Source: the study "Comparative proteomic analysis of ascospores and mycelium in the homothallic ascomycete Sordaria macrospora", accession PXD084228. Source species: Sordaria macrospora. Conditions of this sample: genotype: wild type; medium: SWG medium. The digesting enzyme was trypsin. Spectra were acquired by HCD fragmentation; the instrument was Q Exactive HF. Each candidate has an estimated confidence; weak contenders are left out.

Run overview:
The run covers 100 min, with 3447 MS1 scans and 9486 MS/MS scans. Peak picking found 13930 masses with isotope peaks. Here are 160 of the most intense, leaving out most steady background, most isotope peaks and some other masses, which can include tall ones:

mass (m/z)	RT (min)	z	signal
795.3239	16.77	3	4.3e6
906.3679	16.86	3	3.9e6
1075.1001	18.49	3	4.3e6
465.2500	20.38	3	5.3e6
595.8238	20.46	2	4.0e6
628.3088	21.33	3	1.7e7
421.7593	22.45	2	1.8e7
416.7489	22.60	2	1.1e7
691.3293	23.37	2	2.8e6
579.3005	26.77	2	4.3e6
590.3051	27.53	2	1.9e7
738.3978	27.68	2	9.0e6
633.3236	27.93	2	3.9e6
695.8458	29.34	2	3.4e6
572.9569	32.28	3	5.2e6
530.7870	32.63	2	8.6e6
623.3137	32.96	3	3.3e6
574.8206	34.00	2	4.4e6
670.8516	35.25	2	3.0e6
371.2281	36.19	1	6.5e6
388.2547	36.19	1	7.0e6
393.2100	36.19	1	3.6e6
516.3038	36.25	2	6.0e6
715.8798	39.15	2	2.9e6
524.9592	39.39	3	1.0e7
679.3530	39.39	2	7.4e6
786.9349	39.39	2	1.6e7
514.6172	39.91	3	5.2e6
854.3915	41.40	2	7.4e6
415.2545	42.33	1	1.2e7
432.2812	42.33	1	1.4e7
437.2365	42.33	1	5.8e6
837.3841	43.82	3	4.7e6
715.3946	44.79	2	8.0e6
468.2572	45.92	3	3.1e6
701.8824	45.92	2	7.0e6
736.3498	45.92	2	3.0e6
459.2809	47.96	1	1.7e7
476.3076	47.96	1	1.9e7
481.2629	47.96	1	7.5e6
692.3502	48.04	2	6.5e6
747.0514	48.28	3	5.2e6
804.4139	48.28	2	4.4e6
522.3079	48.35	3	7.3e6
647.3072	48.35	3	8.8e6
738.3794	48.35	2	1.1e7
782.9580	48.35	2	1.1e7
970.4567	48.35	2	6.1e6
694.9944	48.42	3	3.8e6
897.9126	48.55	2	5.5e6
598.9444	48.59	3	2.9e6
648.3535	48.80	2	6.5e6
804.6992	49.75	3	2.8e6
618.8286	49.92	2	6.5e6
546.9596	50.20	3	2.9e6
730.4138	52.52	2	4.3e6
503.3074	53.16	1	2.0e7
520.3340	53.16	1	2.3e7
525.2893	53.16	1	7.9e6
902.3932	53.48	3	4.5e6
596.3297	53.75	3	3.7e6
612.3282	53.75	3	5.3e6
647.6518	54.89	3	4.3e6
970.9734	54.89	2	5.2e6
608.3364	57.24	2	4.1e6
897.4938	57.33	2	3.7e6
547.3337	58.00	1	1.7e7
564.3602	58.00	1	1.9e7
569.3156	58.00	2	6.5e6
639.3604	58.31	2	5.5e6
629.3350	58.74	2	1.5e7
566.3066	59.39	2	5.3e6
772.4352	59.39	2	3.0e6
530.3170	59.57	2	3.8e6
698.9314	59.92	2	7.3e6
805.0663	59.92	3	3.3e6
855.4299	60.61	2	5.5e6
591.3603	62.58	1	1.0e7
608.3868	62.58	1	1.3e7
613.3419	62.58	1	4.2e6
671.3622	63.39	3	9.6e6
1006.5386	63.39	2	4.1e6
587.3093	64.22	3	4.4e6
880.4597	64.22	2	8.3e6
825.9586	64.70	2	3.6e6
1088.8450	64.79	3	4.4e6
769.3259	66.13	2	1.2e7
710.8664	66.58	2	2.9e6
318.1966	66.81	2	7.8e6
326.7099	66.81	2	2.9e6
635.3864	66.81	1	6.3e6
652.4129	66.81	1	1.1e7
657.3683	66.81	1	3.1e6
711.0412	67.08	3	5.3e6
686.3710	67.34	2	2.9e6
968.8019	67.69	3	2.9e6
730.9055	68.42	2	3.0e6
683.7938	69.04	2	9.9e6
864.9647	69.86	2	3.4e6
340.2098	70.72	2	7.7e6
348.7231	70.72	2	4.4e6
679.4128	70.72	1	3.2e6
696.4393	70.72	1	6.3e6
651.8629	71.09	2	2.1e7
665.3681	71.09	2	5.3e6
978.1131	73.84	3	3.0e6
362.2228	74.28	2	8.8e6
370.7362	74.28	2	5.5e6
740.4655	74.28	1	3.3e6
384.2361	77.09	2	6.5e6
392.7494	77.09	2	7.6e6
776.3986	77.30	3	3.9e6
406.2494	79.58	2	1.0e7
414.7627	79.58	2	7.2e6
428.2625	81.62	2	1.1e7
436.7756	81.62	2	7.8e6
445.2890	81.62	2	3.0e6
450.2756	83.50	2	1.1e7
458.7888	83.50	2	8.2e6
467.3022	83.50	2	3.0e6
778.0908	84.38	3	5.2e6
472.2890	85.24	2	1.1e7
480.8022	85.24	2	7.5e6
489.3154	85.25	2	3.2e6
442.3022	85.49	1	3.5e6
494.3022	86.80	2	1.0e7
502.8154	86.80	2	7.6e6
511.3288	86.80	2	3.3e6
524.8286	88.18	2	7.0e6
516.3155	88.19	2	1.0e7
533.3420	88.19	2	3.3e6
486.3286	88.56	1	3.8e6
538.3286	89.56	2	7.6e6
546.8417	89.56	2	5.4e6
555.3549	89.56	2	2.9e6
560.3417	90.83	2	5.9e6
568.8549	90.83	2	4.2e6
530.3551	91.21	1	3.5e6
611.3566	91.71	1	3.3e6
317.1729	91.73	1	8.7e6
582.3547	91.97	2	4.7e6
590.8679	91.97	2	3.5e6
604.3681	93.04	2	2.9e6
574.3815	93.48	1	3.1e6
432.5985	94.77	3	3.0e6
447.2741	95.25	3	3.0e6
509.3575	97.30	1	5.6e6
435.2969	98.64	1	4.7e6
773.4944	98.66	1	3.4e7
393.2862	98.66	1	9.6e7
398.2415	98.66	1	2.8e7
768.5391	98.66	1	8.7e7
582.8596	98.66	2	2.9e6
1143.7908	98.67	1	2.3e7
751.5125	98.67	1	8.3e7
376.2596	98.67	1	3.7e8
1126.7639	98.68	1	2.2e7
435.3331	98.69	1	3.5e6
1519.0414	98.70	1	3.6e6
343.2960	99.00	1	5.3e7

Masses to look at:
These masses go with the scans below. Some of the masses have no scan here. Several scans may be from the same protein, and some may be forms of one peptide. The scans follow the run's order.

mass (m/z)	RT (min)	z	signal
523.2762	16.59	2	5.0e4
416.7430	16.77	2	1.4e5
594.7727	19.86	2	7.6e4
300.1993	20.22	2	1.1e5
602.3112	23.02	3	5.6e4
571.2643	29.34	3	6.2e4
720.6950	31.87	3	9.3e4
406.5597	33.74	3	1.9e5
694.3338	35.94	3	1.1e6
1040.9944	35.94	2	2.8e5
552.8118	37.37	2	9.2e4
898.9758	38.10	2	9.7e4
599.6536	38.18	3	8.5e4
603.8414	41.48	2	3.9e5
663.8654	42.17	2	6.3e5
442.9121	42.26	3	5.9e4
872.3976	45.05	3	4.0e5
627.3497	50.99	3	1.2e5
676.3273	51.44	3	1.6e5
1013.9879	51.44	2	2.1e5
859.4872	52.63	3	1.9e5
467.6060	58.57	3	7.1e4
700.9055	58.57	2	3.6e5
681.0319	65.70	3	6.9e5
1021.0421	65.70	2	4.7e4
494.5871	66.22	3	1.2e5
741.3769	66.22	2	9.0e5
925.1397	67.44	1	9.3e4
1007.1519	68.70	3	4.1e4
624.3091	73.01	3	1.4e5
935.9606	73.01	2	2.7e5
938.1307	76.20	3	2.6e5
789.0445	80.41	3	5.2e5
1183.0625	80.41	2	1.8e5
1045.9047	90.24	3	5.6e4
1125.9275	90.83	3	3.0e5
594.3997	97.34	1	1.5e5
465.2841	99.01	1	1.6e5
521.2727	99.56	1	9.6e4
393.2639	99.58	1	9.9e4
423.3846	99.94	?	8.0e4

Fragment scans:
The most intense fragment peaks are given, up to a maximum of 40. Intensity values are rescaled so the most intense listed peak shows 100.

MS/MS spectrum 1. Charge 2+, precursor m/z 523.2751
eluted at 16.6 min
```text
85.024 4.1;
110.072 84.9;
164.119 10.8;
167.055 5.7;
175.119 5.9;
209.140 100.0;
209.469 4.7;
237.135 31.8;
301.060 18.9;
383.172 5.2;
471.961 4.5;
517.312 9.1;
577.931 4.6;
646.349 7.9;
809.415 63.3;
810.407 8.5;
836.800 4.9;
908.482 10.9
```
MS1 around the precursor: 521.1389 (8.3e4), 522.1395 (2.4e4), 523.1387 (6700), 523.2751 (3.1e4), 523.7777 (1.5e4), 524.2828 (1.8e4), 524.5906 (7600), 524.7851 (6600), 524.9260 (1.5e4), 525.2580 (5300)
Annotation:
110.072  imm H
175.119  y1
209.140  a2
237.135  b2
517.312  y5
646.349  y6
809.415  y7
908.482  y8
Hits:
* HVYELAASR, 99%

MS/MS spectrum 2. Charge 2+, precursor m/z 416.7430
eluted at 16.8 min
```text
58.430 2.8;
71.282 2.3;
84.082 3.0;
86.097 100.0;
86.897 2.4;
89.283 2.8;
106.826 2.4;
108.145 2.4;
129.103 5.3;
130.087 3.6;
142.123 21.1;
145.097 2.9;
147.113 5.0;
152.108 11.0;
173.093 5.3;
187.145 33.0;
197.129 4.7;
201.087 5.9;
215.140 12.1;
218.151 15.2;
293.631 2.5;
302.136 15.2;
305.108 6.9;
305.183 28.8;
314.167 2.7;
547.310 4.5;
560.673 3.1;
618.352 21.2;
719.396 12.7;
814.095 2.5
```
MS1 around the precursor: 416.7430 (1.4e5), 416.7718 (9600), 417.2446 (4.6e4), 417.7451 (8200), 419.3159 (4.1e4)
Annotation:
84.082  imm K-NH3
86.097  imm L/I
129.103  y1-H2O
130.087  y1-NH3
145.097  internal TA-CO
147.113  y1
173.093  internal TA
187.145  a2
197.129  b2-H2O
201.087  internal AE
215.140  b2
218.151  y2
302.136  internal TAE
305.183  y3
547.310  y5
618.352  y6
719.396  y7
Hits:
* LTAEISAK, 99%

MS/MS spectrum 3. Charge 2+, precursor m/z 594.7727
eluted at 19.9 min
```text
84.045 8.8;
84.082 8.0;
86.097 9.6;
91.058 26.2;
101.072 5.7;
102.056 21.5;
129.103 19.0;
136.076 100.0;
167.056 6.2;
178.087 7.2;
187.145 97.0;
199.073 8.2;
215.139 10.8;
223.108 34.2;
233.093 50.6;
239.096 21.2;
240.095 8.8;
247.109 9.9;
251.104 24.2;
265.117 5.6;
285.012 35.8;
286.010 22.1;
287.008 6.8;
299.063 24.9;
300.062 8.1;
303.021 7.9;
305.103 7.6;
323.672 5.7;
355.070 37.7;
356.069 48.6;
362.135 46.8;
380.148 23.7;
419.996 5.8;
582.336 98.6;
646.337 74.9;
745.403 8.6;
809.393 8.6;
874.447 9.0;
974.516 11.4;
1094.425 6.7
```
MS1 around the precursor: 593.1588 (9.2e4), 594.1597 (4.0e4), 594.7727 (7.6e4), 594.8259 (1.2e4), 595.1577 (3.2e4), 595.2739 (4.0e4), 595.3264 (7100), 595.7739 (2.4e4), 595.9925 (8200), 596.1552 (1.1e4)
Annotation:
84.045  imm E-H2O
102.056  imm E
136.076  imm Y
223.108  a2
233.093  b2-H2O
251.104  b2
323.672  y6^2
362.135  b3-H2O
380.148  b3
582.336  y6-CH4SO
646.337  y6
745.403  y7-CH4SO
874.447  y8-CH4SO
Hits:
* YSEYPGVAM(ox)R, 90%

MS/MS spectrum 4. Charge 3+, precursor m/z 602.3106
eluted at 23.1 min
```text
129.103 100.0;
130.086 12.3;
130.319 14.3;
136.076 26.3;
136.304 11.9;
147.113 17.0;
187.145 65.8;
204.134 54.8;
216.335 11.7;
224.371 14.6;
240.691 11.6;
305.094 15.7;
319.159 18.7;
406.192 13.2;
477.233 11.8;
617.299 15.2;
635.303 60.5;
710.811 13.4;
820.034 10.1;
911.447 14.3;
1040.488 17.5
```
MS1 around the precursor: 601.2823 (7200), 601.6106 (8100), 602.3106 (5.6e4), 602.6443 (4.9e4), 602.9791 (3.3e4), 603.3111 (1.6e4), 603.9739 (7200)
Annotation:
129.103  y1-H2O
130.086  y1-NH3
136.076  imm Y
147.113  y1
204.134  y2
319.159  y3
406.192  y4
477.233  y5
617.299  y7-H2O
635.303  y7
911.447  y9
1040.488  y10
Hits:
* KAIDSHLEYISAASDGK, 99%

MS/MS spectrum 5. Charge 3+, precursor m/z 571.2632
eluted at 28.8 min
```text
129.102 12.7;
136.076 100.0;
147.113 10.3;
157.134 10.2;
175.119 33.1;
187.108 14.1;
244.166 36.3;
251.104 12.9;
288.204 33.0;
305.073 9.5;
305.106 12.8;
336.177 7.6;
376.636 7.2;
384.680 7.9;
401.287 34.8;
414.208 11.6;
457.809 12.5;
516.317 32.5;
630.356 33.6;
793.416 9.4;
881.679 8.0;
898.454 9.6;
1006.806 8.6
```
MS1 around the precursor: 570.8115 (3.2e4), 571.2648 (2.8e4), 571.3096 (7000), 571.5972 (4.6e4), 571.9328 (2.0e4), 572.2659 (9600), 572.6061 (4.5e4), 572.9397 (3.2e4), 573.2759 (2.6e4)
Annotation:
136.076  imm Y
175.119  y1
288.204  y2
401.287  y3
414.208  b3
516.317  y4
630.356  y5
793.416  y6
Hits:
* YIHGM(ox)DADYNDIIR, 99%

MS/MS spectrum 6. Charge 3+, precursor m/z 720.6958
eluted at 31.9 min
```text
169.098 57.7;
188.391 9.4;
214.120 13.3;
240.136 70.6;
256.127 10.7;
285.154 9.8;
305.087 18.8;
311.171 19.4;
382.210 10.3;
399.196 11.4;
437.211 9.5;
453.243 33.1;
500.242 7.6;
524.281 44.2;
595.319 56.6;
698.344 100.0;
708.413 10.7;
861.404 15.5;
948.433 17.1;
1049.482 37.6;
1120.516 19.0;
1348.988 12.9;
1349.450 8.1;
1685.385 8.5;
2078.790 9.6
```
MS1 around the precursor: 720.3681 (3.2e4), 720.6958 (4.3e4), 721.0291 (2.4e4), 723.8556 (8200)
Annotation:
169.098  b2
240.136  b3
285.154  internal AAAA
311.171  b4
382.210  b5
399.196  y3
437.211  internal PTTH
453.243  b6
500.242  y4
524.281  b7
595.319  b8
698.344  y6
708.413  b9
861.404  y7
948.433  y8
1049.482  y9
1120.516  y10
Hits:
* PAAAAAAALETTATSYPTTHDK selected as M+1, 90%

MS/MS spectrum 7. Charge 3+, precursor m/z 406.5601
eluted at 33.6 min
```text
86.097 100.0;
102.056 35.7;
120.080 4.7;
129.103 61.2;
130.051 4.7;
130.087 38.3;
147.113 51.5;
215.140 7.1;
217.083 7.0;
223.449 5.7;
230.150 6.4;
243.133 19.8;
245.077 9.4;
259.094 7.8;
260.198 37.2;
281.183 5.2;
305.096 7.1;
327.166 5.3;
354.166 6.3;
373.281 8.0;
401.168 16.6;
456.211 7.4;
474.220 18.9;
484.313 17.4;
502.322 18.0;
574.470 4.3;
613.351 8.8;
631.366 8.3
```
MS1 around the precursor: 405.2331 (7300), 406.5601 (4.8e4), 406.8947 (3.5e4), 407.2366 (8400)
Annotation:
86.097  imm L/I
102.056  imm E
129.103  y1-H2O
130.087  y1-NH3
147.113  y1
215.140  internal EL-CO
217.083  internal DE-CO
230.150  b2
243.133  internal EL
245.077  internal DE
259.094  internal EE
260.198  y2
327.166  b3-H2O
373.281  y3
456.211  b4-H2O
474.220  b4
484.313  y4-H2O
502.322  y4
613.351  y5-H2O
631.366  y5
Hits:
* TKDELEELLK, 99%

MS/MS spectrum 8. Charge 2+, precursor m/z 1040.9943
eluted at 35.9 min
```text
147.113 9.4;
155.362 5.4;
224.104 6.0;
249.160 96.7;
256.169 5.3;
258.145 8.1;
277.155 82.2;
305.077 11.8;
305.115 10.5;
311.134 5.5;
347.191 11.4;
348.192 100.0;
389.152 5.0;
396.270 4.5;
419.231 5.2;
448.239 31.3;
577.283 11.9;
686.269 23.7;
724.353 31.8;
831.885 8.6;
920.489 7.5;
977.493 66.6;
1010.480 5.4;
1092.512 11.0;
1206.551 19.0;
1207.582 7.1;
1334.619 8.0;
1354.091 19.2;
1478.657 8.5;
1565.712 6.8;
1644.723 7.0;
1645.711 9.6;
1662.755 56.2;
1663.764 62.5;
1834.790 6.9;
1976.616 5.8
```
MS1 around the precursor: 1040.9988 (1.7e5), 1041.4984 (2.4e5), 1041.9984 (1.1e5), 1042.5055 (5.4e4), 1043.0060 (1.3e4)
Annotation:
147.113  y1
249.160  a2
258.145  y2-H2O
277.155  b2
347.191  y3
348.192  b3
419.231  b4
448.239  y4
577.283  y5
724.353  y6
831.885  y16^2
920.489  y8
977.493  y9
1092.512  y10
1206.551  y11
1334.619  y12
1478.657  y14
1565.712  y15
1644.723  y16-H2O
1645.711  y16-NH3
1662.755  y16
1663.764  y16 M+1
Hits:
* YIAAPSGSQNDGPVFETAEK, 99%

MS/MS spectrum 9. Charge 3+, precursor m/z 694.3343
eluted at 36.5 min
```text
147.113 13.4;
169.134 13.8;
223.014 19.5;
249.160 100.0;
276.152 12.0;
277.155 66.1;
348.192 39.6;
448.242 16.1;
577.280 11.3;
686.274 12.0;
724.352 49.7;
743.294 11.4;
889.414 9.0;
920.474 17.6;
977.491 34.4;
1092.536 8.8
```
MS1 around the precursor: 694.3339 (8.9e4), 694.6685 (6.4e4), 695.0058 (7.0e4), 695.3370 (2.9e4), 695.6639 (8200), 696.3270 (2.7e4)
Same neutral mass as scan 8, in a different charge state. Recurring here: that scan's b3, y1, y4, y5, y6, y8, y9 and y10.
Annotation:
147.113  y1
249.160  a2
276.152  y2
277.155  b2
348.192  b3
448.242  y4
577.280  y5
724.352  y6
920.474  y8
977.491  y9
1092.536  y10
Hits:
* YIAAPSGSQNDGPVFETAEK, 99%

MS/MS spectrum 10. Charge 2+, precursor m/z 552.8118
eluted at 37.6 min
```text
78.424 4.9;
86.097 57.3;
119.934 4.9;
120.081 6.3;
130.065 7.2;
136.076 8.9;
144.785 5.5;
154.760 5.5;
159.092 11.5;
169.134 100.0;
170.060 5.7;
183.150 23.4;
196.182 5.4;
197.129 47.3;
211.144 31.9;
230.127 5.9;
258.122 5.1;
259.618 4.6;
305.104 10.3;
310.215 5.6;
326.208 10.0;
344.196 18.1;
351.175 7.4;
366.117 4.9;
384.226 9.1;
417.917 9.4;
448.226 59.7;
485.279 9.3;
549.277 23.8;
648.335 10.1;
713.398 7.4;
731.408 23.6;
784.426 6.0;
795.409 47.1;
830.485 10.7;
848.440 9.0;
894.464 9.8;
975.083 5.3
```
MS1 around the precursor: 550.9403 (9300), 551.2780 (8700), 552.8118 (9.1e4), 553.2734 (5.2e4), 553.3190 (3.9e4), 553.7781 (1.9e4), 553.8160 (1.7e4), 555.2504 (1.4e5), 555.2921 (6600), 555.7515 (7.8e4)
Annotation:
86.097  imm L/I
120.081  imm F
169.134  internal PV-CO
183.150  a2
197.129  internal PV
211.144  b2
310.215  b3
344.196  internal PVF
351.175  y3
384.226  y4-CH4SO
448.226  y4
549.277  y5
648.335  y6
731.408  y7-CH4SO
795.409  y7
830.485  y8-CH4SO
894.464  y8
Hits:
* IPVFVTPM(ox)GK, 99%

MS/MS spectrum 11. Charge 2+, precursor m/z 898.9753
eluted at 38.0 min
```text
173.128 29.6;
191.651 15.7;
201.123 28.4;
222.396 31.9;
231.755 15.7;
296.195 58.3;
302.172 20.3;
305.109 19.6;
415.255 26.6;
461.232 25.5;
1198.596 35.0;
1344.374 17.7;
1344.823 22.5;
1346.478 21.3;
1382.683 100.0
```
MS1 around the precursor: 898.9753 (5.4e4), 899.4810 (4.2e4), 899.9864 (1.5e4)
Annotation:
173.128  a2
201.123  b2
296.195  b3-H2O
302.172  internal SIT
415.255  b4
461.232  y4
1198.596  y11
1382.683  y13
Hits:
* LSITPSPQVENAVAENK, 90%

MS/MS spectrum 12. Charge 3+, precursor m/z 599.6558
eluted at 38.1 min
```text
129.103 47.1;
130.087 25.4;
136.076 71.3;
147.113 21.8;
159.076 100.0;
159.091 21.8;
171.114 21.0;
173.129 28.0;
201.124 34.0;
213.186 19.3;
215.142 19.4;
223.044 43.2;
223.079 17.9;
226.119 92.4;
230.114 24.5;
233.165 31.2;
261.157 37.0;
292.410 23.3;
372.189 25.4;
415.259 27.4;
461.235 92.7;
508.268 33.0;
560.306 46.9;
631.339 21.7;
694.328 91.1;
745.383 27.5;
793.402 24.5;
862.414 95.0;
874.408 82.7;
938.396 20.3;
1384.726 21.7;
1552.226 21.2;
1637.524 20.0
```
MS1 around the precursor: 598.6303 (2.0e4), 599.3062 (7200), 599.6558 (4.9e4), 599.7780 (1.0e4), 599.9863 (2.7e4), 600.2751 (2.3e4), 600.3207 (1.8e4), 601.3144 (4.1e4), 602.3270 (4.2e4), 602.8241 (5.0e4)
Same neutral mass as scan 11, at another charge and at about the same time. The peaks in common include that scan's b2, b4 and y4.
Annotation:
129.103  y1-H2O
130.087  y1-NH3
147.113  y1
173.129  a2
201.124  b2
261.157  y2
372.189  y3-H2O
415.259  b4
461.235  y4
560.306  y5
631.339  y6
745.383  y7
Hits:
* LSITPSPQVENAVAENK, 99%

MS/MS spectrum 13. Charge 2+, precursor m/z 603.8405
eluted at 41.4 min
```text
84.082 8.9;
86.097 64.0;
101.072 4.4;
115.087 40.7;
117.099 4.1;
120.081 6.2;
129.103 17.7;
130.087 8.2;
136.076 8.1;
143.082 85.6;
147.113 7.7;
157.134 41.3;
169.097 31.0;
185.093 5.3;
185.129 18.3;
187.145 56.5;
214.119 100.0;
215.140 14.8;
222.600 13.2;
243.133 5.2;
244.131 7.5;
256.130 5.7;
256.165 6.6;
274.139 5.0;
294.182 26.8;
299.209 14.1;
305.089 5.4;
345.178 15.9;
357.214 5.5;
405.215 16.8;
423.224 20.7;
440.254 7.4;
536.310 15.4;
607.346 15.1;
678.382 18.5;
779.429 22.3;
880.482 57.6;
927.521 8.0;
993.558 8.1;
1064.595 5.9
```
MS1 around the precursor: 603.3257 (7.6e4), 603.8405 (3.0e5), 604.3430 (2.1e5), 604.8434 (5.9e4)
Annotation:
84.082  imm K-NH3
86.097  imm L/I
115.087  a2
120.081  imm F
129.103  y1-H2O
130.087  y1-NH3
143.082  b2
147.113  y1
157.134  internal AI-CO
185.129  internal AI
187.145  internal IT-CO
214.119  b3
215.140  internal IT
243.133  internal LE
244.131  internal TAA
256.130  internal TTA-H2O
256.165  internal AAI
274.139  internal TTA
294.182  y2
345.178  internal TTAA
357.214  internal AAIT
405.215  y3-H2O
423.224  y3
536.310  y4
607.346  y5
678.382  y6
779.429  y7
880.482  y8
993.558  y9
1064.595  y10
Hits:
* AAAITTAALEFK, 99%

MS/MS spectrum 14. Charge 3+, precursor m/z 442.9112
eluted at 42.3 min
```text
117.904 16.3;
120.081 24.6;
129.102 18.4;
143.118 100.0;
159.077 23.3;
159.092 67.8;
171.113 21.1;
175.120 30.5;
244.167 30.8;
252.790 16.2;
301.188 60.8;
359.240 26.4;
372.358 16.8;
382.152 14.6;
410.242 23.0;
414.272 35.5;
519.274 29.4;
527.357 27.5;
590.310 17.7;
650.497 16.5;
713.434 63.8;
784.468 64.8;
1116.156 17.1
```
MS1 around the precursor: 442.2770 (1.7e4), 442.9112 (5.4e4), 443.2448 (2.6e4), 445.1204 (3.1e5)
Annotation:
175.120  y1
359.240  y3
410.242  b4
519.274  y4
590.310  y5
Hits:
* NPVVLVDAC(cam)AIR, 90%

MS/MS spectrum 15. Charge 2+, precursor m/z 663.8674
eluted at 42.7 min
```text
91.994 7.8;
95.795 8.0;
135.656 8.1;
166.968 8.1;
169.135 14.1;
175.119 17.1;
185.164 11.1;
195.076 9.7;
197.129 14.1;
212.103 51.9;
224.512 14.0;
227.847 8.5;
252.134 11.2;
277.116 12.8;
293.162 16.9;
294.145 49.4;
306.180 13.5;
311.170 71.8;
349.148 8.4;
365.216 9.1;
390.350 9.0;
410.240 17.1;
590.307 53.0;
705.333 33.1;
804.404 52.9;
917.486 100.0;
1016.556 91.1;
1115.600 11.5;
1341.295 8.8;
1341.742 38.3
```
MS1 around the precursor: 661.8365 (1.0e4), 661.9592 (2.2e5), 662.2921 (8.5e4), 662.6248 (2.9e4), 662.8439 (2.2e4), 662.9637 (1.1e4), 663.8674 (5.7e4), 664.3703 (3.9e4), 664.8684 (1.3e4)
Same neutral mass as scan 14, at another charge and at about the same time. The peaks in common include that scan's b4, y1 and y5.
Annotation:
169.135  internal PV-CO
175.119  y1
195.076  b2-NH3
197.129  internal PV
212.103  b2
293.162  b3-H2O
294.145  b3-NH3
311.170  b3
410.240  b4
590.307  y5
705.333  y6
804.404  y7
917.486  y8
1016.556  y9
Hits:
* NPVVLVDAC(cam)AIR, 99%

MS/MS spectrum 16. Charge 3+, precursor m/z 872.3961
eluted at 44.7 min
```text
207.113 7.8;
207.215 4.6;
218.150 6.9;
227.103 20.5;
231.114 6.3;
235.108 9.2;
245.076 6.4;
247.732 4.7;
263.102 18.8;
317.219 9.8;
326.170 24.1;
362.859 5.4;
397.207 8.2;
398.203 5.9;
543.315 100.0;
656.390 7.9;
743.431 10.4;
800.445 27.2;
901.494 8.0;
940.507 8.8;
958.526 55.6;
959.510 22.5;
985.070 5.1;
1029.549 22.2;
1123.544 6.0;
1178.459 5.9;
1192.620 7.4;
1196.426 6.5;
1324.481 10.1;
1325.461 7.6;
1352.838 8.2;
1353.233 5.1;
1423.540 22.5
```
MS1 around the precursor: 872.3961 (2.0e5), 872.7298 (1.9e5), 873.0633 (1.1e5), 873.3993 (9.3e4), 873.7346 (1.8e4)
Annotation:
207.113  internal YA-CO
218.150  y2
227.103  internal PE
235.108  internal YA
245.076  internal DE
263.102  internal FD
317.219  y3
326.170  internal PEV
397.207  internal PEVA
543.315  y5
656.390  y6
743.431  y7
800.445  y8
901.494  y9
940.507  y10-H2O
958.526  y10
1029.549  y11
1192.620  y12
1324.481  b12
1423.540  b13
Hits:
* GAFDETC(cam)EHYGGVYAGTGSLPEVAK, 90%

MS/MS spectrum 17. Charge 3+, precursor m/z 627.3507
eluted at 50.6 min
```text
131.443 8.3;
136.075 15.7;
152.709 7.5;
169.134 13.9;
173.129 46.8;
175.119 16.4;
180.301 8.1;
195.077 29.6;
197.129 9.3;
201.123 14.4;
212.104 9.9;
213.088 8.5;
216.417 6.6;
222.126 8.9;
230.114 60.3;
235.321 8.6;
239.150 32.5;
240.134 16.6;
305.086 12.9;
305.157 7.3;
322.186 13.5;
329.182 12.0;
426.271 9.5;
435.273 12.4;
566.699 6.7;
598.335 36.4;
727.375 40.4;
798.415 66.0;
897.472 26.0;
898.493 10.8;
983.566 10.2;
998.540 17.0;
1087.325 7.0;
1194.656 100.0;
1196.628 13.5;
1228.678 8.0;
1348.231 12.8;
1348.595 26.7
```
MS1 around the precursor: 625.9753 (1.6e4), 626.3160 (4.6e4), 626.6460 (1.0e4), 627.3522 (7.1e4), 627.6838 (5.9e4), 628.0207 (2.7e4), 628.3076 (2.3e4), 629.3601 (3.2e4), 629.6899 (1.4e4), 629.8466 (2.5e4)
Annotation:
136.075  imm Y
169.134  internal PV-CO
173.129  internal SL-CO
175.119  y1
197.129  internal PV
201.123  internal SL
212.104  b2-H2O
213.088  b2-NH3
230.114  b2
305.157  y2-NH3
322.186  y2
329.182  internal QSL
426.271  internal KPVT
435.273  y3
598.335  y4
727.375  y5
798.415  y6
897.472  y7
983.566  b9
998.540  y8
1194.656  y10
Hits:
* TQSLQKPVTVAEYLFR, 99%

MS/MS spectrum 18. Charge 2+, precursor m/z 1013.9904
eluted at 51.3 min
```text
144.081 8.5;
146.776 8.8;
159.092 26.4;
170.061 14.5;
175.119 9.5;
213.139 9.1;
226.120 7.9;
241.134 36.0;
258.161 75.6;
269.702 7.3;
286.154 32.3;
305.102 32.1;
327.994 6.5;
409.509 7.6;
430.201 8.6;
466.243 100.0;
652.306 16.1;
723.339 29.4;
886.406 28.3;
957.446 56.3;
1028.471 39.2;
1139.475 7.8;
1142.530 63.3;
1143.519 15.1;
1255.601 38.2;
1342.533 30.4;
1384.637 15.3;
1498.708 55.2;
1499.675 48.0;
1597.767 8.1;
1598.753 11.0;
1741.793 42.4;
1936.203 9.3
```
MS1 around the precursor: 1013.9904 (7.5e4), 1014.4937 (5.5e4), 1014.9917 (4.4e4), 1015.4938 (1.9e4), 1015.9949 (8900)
Annotation:
159.092  imm W
175.119  y1
258.161  a2
286.154  b2
430.201  b4
466.243  y4
652.306  y6
723.339  y7
886.406  y8
957.446  y9
1028.471  y10
1142.530  y11
1255.601  y12
1384.637  y13
1498.708  y14
1597.767  y15
1741.793  y17
Hits:
* WVGSVNELNAAYAADGYAR, 99%

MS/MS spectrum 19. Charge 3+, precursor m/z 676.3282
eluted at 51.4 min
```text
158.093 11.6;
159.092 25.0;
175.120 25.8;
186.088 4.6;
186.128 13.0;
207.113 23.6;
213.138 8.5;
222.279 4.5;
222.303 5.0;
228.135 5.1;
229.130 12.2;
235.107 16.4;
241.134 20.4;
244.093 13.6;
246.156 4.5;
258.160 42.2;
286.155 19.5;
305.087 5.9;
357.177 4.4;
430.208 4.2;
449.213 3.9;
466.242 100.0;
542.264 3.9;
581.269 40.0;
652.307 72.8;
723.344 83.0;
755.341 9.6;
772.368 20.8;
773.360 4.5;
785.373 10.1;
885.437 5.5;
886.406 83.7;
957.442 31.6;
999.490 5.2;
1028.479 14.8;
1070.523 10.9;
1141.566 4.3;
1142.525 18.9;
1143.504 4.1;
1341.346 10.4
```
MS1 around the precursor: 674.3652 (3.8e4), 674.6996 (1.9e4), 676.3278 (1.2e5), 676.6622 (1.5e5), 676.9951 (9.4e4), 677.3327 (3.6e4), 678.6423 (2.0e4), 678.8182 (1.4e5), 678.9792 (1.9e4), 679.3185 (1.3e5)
The same neutral mass as scan 18, in a different charge state and at about the same time. The peaks in common include scan 18's y1, y4, y6, y7, y8, y9, y10 and y11.
Annotation:
158.093  y1-NH3
159.092  imm W
175.120  y1
186.088  internal NA
207.113  internal AY-CO
228.135  internal LN
229.130  y2-NH3
235.107  internal AY
244.093  internal NE
246.156  y2
258.160  a2
286.155  b2
357.177  internal NEL
430.208  b4
449.213  y4-NH3
466.242  y4
581.269  y5
652.307  y6
723.344  y7
755.341  b7-NH3
772.368  b7
886.406  y8
957.442  y9
999.490  b9
1028.479  y10
1070.523  b10
1141.566  b11
1142.525  y11
Hits:
* WVGSVNELNAAYAADGYAR, 99%

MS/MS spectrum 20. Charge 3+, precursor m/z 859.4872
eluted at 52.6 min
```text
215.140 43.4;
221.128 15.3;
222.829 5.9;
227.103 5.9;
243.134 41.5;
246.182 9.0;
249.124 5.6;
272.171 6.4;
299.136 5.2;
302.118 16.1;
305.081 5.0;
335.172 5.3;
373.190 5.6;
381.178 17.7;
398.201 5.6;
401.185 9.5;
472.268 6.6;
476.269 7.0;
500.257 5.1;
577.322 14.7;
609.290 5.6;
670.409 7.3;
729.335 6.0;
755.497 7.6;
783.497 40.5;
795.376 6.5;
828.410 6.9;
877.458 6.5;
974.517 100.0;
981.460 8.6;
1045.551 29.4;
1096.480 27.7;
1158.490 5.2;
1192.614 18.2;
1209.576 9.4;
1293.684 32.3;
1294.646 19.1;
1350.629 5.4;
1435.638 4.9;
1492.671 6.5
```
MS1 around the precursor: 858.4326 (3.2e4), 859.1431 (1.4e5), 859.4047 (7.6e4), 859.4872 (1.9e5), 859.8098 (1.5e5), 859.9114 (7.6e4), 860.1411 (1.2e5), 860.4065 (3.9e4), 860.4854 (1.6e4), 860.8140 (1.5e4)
Annotation: no ion series assigned
Hits: no peptide assigned

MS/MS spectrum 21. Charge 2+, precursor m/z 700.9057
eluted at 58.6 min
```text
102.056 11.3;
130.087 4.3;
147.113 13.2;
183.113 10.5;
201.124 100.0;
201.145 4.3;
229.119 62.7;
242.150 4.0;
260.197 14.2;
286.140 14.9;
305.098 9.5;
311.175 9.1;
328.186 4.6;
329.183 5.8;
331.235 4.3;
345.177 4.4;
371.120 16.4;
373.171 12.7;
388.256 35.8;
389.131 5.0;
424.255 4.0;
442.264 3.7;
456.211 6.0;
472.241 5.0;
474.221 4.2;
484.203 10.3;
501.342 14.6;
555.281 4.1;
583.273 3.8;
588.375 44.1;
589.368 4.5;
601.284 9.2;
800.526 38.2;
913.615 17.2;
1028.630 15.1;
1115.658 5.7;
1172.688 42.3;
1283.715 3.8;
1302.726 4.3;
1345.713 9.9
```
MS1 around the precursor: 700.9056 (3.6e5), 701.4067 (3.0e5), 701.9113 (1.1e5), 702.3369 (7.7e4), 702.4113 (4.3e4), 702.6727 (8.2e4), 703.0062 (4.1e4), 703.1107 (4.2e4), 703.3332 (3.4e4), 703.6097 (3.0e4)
Annotation:
102.056  imm E
130.087  y1-NH3
147.113  y1
201.124  a2
229.119  b2
242.150  internal IGA
260.197  y2
286.140  b3
328.186  internal DLV
329.183  internal SIGA
331.235  y3
345.177  a4
373.171  b4
388.256  y4
389.131  internal EGSD
501.342  y5
583.273  b6-H2O
588.375  y6
601.284  b6
800.526  y8
913.615  y9
1028.630  y10
1115.658  y11
1172.688  y12
1283.715  y13-H2O
Hits:
* VEGSDLVLSIGAIK, 99%

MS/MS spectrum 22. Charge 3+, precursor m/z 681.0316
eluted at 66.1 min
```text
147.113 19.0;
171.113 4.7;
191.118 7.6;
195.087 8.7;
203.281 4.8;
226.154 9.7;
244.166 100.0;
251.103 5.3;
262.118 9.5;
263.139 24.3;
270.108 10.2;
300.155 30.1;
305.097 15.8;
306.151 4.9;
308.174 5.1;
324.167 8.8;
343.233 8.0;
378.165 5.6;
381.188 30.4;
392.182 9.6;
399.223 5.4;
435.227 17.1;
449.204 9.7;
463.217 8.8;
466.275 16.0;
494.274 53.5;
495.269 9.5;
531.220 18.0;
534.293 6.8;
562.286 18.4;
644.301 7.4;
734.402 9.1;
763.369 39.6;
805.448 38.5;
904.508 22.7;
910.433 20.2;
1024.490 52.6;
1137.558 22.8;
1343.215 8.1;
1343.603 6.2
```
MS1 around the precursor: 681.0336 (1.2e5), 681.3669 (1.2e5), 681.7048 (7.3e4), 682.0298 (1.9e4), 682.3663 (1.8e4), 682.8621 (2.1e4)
Annotation:
147.113  y1
171.113  internal GL
195.087  internal HG
226.154  y2-H2O
244.166  y2
262.118  internal FN
263.139  internal YV
270.108  internal PGD
300.155  internal ALD
306.151  b3-H2O
308.174  internal HGL
324.167  b3
343.233  y3
378.165  internal DYV
381.188  b4
392.182  internal LDY
399.223  internal VALD
463.217  internal ALDY
466.275  a5
494.274  b5
531.220  internal PGDFN
644.301  internal PGDFNL
734.402  y6
763.369  b8
805.448  y7
904.508  y8
910.433  b9
1024.490  b10
1137.558  b11
Hits:
* SVHGLPGDFNLVALDYVPK, 99%

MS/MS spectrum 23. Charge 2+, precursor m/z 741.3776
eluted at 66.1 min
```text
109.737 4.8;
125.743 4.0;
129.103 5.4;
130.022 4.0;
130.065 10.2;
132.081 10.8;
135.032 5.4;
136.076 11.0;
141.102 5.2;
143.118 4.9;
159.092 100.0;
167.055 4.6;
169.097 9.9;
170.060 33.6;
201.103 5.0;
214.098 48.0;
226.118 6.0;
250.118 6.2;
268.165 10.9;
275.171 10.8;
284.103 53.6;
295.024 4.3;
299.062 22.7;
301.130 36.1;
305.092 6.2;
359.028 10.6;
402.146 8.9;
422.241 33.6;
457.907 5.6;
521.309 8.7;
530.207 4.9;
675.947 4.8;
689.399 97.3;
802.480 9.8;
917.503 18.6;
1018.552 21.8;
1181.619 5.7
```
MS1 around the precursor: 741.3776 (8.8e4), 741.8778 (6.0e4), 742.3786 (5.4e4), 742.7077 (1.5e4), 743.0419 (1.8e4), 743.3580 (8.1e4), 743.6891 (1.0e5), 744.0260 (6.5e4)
Annotation:
129.103  y1-H2O
136.076  imm Y
141.102  internal PA-CO
159.092  imm W
169.097  internal PA
268.165  internal PAV
275.171  y3
284.103  b2-NH3
301.130  b2
422.241  y4
521.309  y5
689.399  y7
802.480  y8
917.503  y9
1018.552  y10
1181.619  y11
Hits:
* WNYTDIPAVFGAK, 99%

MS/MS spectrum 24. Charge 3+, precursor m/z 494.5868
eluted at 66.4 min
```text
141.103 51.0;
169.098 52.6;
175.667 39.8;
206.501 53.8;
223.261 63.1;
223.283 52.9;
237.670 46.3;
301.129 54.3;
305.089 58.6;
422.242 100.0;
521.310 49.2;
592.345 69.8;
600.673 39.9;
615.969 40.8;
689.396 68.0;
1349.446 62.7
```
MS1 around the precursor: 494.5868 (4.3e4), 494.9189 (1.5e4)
Same neutral mass as scan 23, at another charge and at about the same time. The peaks in common include that scan's b2, y4, y5 and y7.
Annotation:
301.129  b2
422.242  y4
521.310  y5
592.345  y6
689.396  y7
Hits:
* WNYTDIPAVFGAK, 90%

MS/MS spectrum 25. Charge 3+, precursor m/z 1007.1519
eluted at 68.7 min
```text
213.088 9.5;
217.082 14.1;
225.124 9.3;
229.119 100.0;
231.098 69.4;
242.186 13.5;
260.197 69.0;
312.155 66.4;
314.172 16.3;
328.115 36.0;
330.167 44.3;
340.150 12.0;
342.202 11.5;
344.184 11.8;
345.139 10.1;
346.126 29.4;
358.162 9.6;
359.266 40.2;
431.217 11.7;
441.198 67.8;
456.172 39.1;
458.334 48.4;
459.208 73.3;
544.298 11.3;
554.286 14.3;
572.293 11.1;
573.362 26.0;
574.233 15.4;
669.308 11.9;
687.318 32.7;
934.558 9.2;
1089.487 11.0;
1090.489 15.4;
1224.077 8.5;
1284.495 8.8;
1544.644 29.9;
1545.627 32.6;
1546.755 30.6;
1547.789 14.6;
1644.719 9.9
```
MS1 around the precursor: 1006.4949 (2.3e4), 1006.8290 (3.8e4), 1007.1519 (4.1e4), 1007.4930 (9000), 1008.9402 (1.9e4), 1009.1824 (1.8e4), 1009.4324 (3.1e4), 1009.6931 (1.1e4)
Annotation:
213.088  internal DP
217.082  internal DT
229.119  b2
231.098  internal TE
242.186  y2-H2O
260.197  y2
312.155  b3-H2O
314.172  internal VVD
328.115  internal N(deam)DP
330.167  b3
340.150  internal EID-H2O
342.202  internal IDL
344.184  internal TEI
346.126  internal DTE
358.162  internal EID
359.266  y3
431.217  a4
441.198  b4-H2O
458.334  y4
459.208  b4
544.298  a5
554.286  b5-H2O
572.293  b5
573.362  y5
669.308  b6-H2O
687.318  b6
934.558  y8
1224.077  y21^2
Hits:
* LDTEIDLSEPEN(deam)DPDREDYVVDVVLK selected as M+1, 85%

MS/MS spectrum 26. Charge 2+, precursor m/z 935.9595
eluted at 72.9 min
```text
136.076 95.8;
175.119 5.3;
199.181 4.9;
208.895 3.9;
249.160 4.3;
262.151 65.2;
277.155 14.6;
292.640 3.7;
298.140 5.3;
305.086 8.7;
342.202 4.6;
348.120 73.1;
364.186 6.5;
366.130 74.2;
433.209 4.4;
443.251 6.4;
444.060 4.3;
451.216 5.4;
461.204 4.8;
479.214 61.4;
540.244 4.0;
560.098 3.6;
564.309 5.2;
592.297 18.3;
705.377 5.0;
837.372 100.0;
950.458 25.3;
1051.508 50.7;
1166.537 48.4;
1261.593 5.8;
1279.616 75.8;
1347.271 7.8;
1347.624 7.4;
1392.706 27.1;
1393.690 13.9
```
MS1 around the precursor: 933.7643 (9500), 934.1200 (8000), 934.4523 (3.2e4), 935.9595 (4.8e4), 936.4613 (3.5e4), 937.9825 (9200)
Annotation:
136.076  imm Y
175.119  y1
249.160  internal YL-CO
262.151  y2
277.155  internal YL
298.140  internal PAE
342.202  internal ILD
348.120  b3-H2O
364.186  internal SYL
366.130  b3
443.251  internal ILDT
451.216  a4
461.204  b4-H2O
479.214  b4
540.244  y4
592.297  b5
705.377  b6
837.372  y7
950.458  y8
1051.508  y9
1166.537  y10
1261.593  y11-H2O
1279.616  y11
1392.706  y12
Hits:
* DSYLILDTLPAEYDSR, 99%

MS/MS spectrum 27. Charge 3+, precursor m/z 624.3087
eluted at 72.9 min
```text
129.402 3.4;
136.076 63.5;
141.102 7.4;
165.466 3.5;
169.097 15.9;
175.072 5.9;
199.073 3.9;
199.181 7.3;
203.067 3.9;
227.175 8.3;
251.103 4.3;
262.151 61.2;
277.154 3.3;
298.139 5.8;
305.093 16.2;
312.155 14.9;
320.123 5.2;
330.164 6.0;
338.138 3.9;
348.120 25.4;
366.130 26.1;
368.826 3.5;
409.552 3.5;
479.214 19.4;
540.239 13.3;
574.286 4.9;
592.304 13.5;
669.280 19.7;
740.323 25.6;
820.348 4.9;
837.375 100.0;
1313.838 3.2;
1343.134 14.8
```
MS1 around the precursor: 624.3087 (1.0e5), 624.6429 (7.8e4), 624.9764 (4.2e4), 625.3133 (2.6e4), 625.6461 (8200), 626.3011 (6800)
The same neutral mass as scan 26, at another charge and at about the same time. Shared peaks include that scan's b3, b4, b5, y2, y4 and y7.
Annotation:
136.076  imm Y
141.102  internal PA-CO
169.097  internal PA
175.072  a2
199.181  internal LI-CO
203.067  b2
227.175  internal LI
251.103  internal SY
262.151  y2
277.154  internal YL
298.139  internal PAE
312.155  internal LDT-H2O
330.164  internal LDT
338.138  a3
348.120  b3-H2O
366.130  b3
479.214  b4
540.239  y4
574.286  b5-H2O
592.304  b5
669.280  y5
740.323  y6
820.348  y7-NH3
837.375  y7
Hits:
* DSYLILDTLPAEYDSR, 99%

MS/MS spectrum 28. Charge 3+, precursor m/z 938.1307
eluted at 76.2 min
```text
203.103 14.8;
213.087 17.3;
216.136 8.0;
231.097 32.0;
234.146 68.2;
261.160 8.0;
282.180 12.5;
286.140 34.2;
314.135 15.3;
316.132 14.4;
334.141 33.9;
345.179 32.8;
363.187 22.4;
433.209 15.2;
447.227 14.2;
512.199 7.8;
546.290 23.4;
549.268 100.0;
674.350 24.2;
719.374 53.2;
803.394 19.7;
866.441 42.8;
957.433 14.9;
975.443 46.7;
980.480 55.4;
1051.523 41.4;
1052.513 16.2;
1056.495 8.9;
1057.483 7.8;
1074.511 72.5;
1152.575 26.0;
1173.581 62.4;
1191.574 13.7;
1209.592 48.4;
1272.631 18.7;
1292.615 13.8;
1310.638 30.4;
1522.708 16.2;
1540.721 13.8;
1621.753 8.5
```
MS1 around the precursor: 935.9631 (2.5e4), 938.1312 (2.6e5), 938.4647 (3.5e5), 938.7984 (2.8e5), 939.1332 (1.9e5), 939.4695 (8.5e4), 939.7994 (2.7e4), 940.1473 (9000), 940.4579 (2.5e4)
Annotation:
203.103  internal TE-CO
213.087  internal TE-H2O
216.136  y2-H2O
231.097  internal TE
234.146  y2
261.160  internal FL
286.140  b3
316.132  internal WE
334.141  internal GEF
345.179  y3-H2O
363.187  y3
433.209  b4
447.227  internal GEFL
546.290  b5
549.268  y4
674.350  b6
719.374  y6
803.394  b7
866.441  y7
957.433  b9-H2O
975.443  b9
980.480  y8
1051.523  y9
1056.495  b10-H2O
1057.483  b10-NH3
1074.511  b10
1152.575  y10
1173.581  b11
1191.574  y11-H2O
1209.592  y11
1310.638  y12
1522.708  y14-H2O
1540.721  y14
Hits:
* VGEFLQEGDVVVTETGTANFGIWESK, 99%

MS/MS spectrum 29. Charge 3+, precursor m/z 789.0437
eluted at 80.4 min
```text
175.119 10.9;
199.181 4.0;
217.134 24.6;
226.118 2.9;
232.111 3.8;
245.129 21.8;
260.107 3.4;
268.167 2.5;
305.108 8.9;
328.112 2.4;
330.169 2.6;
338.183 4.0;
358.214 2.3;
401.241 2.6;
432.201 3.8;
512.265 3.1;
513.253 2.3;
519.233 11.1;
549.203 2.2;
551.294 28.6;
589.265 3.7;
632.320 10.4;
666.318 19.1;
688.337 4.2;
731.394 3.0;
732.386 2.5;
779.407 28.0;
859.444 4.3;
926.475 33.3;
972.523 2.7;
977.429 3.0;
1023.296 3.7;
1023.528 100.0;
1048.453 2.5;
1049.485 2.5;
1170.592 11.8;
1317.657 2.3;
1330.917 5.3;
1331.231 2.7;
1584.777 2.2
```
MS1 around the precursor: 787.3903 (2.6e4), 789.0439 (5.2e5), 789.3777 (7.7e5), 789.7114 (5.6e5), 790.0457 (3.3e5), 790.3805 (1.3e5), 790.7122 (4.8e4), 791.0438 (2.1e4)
Annotation:
175.119  y1
217.134  internal FP-CO
232.111  internal VC(cam)-CO
245.129  internal FP
260.107  internal VC(cam)
330.169  b3
338.183  y2
358.214  internal PFI
512.265  y8^2
551.294  y4
589.265  b5
666.318  y5
688.337  b6
779.407  y6
926.475  y7
977.429  b9
1023.528  y8
1048.453  b10
1170.592  y9
1317.657  y10
Hits:
* LTDVC(cam)VSSDAFFPFIDNVYR, 99%

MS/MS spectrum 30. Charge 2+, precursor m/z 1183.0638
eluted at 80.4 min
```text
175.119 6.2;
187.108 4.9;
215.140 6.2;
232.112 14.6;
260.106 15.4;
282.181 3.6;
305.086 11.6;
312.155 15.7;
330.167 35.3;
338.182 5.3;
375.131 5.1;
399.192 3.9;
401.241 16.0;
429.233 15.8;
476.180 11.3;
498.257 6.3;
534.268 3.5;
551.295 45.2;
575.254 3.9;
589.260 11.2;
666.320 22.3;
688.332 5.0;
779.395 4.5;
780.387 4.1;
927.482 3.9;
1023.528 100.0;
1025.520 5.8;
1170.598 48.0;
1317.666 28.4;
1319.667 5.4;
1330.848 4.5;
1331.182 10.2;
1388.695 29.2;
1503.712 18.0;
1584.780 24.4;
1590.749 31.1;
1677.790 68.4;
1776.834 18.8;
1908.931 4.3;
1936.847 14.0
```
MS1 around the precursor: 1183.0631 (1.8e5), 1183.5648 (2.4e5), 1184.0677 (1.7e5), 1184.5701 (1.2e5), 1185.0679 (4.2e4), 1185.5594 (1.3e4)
Same neutral mass as scan 29, in a different charge state and at about the same time. The peaks in common include that scan's y1, y2, y4, y5, y6, y8, y9 and y10.
Annotation:
175.119  y1
187.108  internal VS
215.140  b2
232.112  internal VC(cam)-CO
260.106  internal VC(cam)
312.155  b3-H2O
330.167  b3
338.182  y2
375.131  internal DVC(cam)
401.241  a4
429.233  b4
476.180  internal TDVC(cam)
534.268  y4-NH3
551.295  y4
589.260  b5
666.320  y5
688.332  b6
779.395  y6
1023.528  y8
1170.598  y9
1317.666  y10
1388.695  y11
1503.712  y12
1590.749  y13
1677.790  y14
1776.834  y15
Hits:
* LTDVC(cam)VSSDAFFPFIDNVYR, 99%

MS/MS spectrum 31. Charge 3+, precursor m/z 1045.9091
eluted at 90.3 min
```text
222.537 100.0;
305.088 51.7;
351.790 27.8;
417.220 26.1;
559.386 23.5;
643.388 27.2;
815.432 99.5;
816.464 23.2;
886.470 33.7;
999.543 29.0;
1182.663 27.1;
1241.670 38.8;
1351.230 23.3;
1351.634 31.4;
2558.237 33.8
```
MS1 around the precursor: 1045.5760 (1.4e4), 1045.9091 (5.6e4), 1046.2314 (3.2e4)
Annotation:
417.220  y3
643.388  y5
815.432  y7
886.470  y8
999.543  y9
1241.670  y11
Hits:
* VPEVIFQPSAIAGVDQAGIIEIAGDILNQR selected as M+2, 60%

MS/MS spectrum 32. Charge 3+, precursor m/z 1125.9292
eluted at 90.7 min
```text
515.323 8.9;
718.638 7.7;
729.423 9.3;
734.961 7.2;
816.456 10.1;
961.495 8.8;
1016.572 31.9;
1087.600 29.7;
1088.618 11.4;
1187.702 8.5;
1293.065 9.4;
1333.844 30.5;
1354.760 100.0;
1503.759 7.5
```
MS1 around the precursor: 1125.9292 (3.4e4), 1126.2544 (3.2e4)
Annotation:
515.323  y4
729.423  y6
816.456  y7
961.495  b9
1016.572  y9
1087.600  y10
1354.760  y13
1503.759  b14-NH3
Hits:
* TAAYEVLNVFVQNAANDSLPAVASLSDVVLQR selected as M+1, 50%

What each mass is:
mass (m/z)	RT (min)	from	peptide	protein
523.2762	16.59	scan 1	HVYELAASR	Carnitine O-acetyltransferase, mitochondrial (A0A8S9A5W8)
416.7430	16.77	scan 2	LTAEISAK	Pyruvate decarboxylase (A0A8S8ZJ11)
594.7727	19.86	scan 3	YSEYPGVAM(ox)R	Pyruvate decarboxylase (A0A8S8ZJ11)
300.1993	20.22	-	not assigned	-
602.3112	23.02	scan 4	KAIDSHLEYISAASDGK	Carnitine O-acetyltransferase, mitochondrial (A0A8S9A5W8)
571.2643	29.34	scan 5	YIHGM(ox)DADYNDIIR	Pyruvate decarboxylase (A0A8S8ZJ11)
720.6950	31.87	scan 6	PAAAAAAALETTATSYPTTHDK selected as M+1	methylmalonate-semialdehyde dehydrogenase (CoA acylating) (A0A8S8ZY10)
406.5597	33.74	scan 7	TKDELEELLK	Pyruvate decarboxylase (A0A8S8ZJ11)
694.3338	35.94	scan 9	YIAAPSGSQNDGPVFETAEK	MGS-like domain-containing protein (A0A8S8ZBR0)
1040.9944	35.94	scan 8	YIAAPSGSQNDGPVFETAEK	MGS-like domain-containing protein (A0A8S8ZBR0)
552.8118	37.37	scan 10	IPVFVTPM(ox)GK	Pyruvate decarboxylase (A0A8S8ZJ11)
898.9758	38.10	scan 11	LSITPSPQVENAVAENK	Pyruvate decarboxylase (A0A8S8ZJ11)
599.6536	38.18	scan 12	LSITPSPQVENAVAENK	Pyruvate decarboxylase (A0A8S8ZJ11)
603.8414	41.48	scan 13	AAAITTAALEFK	Carnitine O-acetyltransferase, mitochondrial (A0A8S9A5W8)
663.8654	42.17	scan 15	NPVVLVDAC(cam)AIR	Pyruvate decarboxylase (A0A8S8ZJ11)
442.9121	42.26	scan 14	NPVVLVDAC(cam)AIR	Pyruvate decarboxylase (A0A8S8ZJ11)
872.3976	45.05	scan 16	GAFDETC(cam)EHYGGVYAGTGSLPEVAK	Pyruvate decarboxylase (A0A8S8ZJ11)
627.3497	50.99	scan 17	TQSLQKPVTVAEYLFR	Pyruvate decarboxylase (A0A8S8ZJ11)
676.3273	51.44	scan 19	WVGSVNELNAAYAADGYAR	Pyruvate decarboxylase (A0A8S8ZJ11)
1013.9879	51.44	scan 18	WVGSVNELNAAYAADGYAR	Pyruvate decarboxylase (A0A8S8ZJ11)
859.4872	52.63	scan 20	not assigned	-
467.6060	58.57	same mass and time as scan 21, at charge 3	VEGSDLVLSIGAIK	Pyruvate decarboxylase (A0A8S8ZJ11)
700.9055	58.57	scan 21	VEGSDLVLSIGAIK	Pyruvate decarboxylase (A0A8S8ZJ11)
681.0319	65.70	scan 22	SVHGLPGDFNLVALDYVPK	Pyruvate decarboxylase (A0A8S8ZJ11)
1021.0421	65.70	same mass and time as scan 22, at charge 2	SVHGLPGDFNLVALDYVPK	Pyruvate decarboxylase (A0A8S8ZJ11)
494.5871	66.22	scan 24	WNYTDIPAVFGAK	Pyruvate decarboxylase (A0A8S8ZJ11)
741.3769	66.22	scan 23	WNYTDIPAVFGAK	Pyruvate decarboxylase (A0A8S8ZJ11)
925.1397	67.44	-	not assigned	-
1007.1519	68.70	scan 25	LDTEIDLSEPEN(deam)DPDREDYVVDVVLK selected as M+1	Pyruvate decarboxylase (A0A8S8ZJ11)
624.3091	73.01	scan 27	DSYLILDTLPAEYDSR	26S proteasome regulatory subunit 6A (A0A8S8ZH55)
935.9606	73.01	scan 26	DSYLILDTLPAEYDSR	26S proteasome regulatory subunit 6A (A0A8S8ZH55)
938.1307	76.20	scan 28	VGEFLQEGDVVVTETGTANFGIWESK	Pyruvate decarboxylase (A0A8S8ZJ11)
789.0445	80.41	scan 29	LTDVC(cam)VSSDAFFPFIDNVYR	MGS-like domain-containing protein (A0A8S8ZBR0)
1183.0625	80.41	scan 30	LTDVC(cam)VSSDAFFPFIDNVYR	MGS-like domain-containing protein (A0A8S8ZBR0)
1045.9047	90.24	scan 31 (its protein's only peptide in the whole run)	VPEVIFQPSAIAGVDQAGIIEIAGDILNQR selected as M+2 (uncertain)	ARP5 protein (A0A8S8ZTG8), if the peptide is right (rests on one peptide)
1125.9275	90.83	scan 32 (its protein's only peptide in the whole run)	TAAYEVLNVFVQNAANDSLPAVASLSDVVLQR selected as M+1 (uncertain)	Importin-95 (A0A8S8ZI08), if the peptide is right (rests on one peptide)
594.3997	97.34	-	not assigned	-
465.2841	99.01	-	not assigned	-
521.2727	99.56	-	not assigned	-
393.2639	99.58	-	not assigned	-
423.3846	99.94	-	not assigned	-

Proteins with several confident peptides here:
- Scans 1, 4 and 13: 3 peptides of Carnitine O-acetyltransferase, mitochondrial (SMACR_01845, A0A8S9A5W8). These scans cover residues 169-180, 262-270 and 518-534 of its 644 residues.
- Scans 2, 3, 5, 7, 10, 11, 12, 14, 15, 16, 17, 18, 19, 21, 22, 23, 24, 25 and 28: 15 peptides of Pyruvate decarboxylase (SMACR_03488, A0A8S8ZJ11). These scans cover residues 6-21, 30-48, 53-71, 189-214, 221-232, 248-282, 284-297, 326-335, 350-366, 381-406, 486-512, 523-532 and 560-567 of its 576 residues.
- Scans 8, 9, 29 and 30: 2 peptides of MGS-like domain-containing protein (SMACR_05730, A0A8S8ZBR0). These scans cover residues 533-552 and 560-579 of its 594 residues.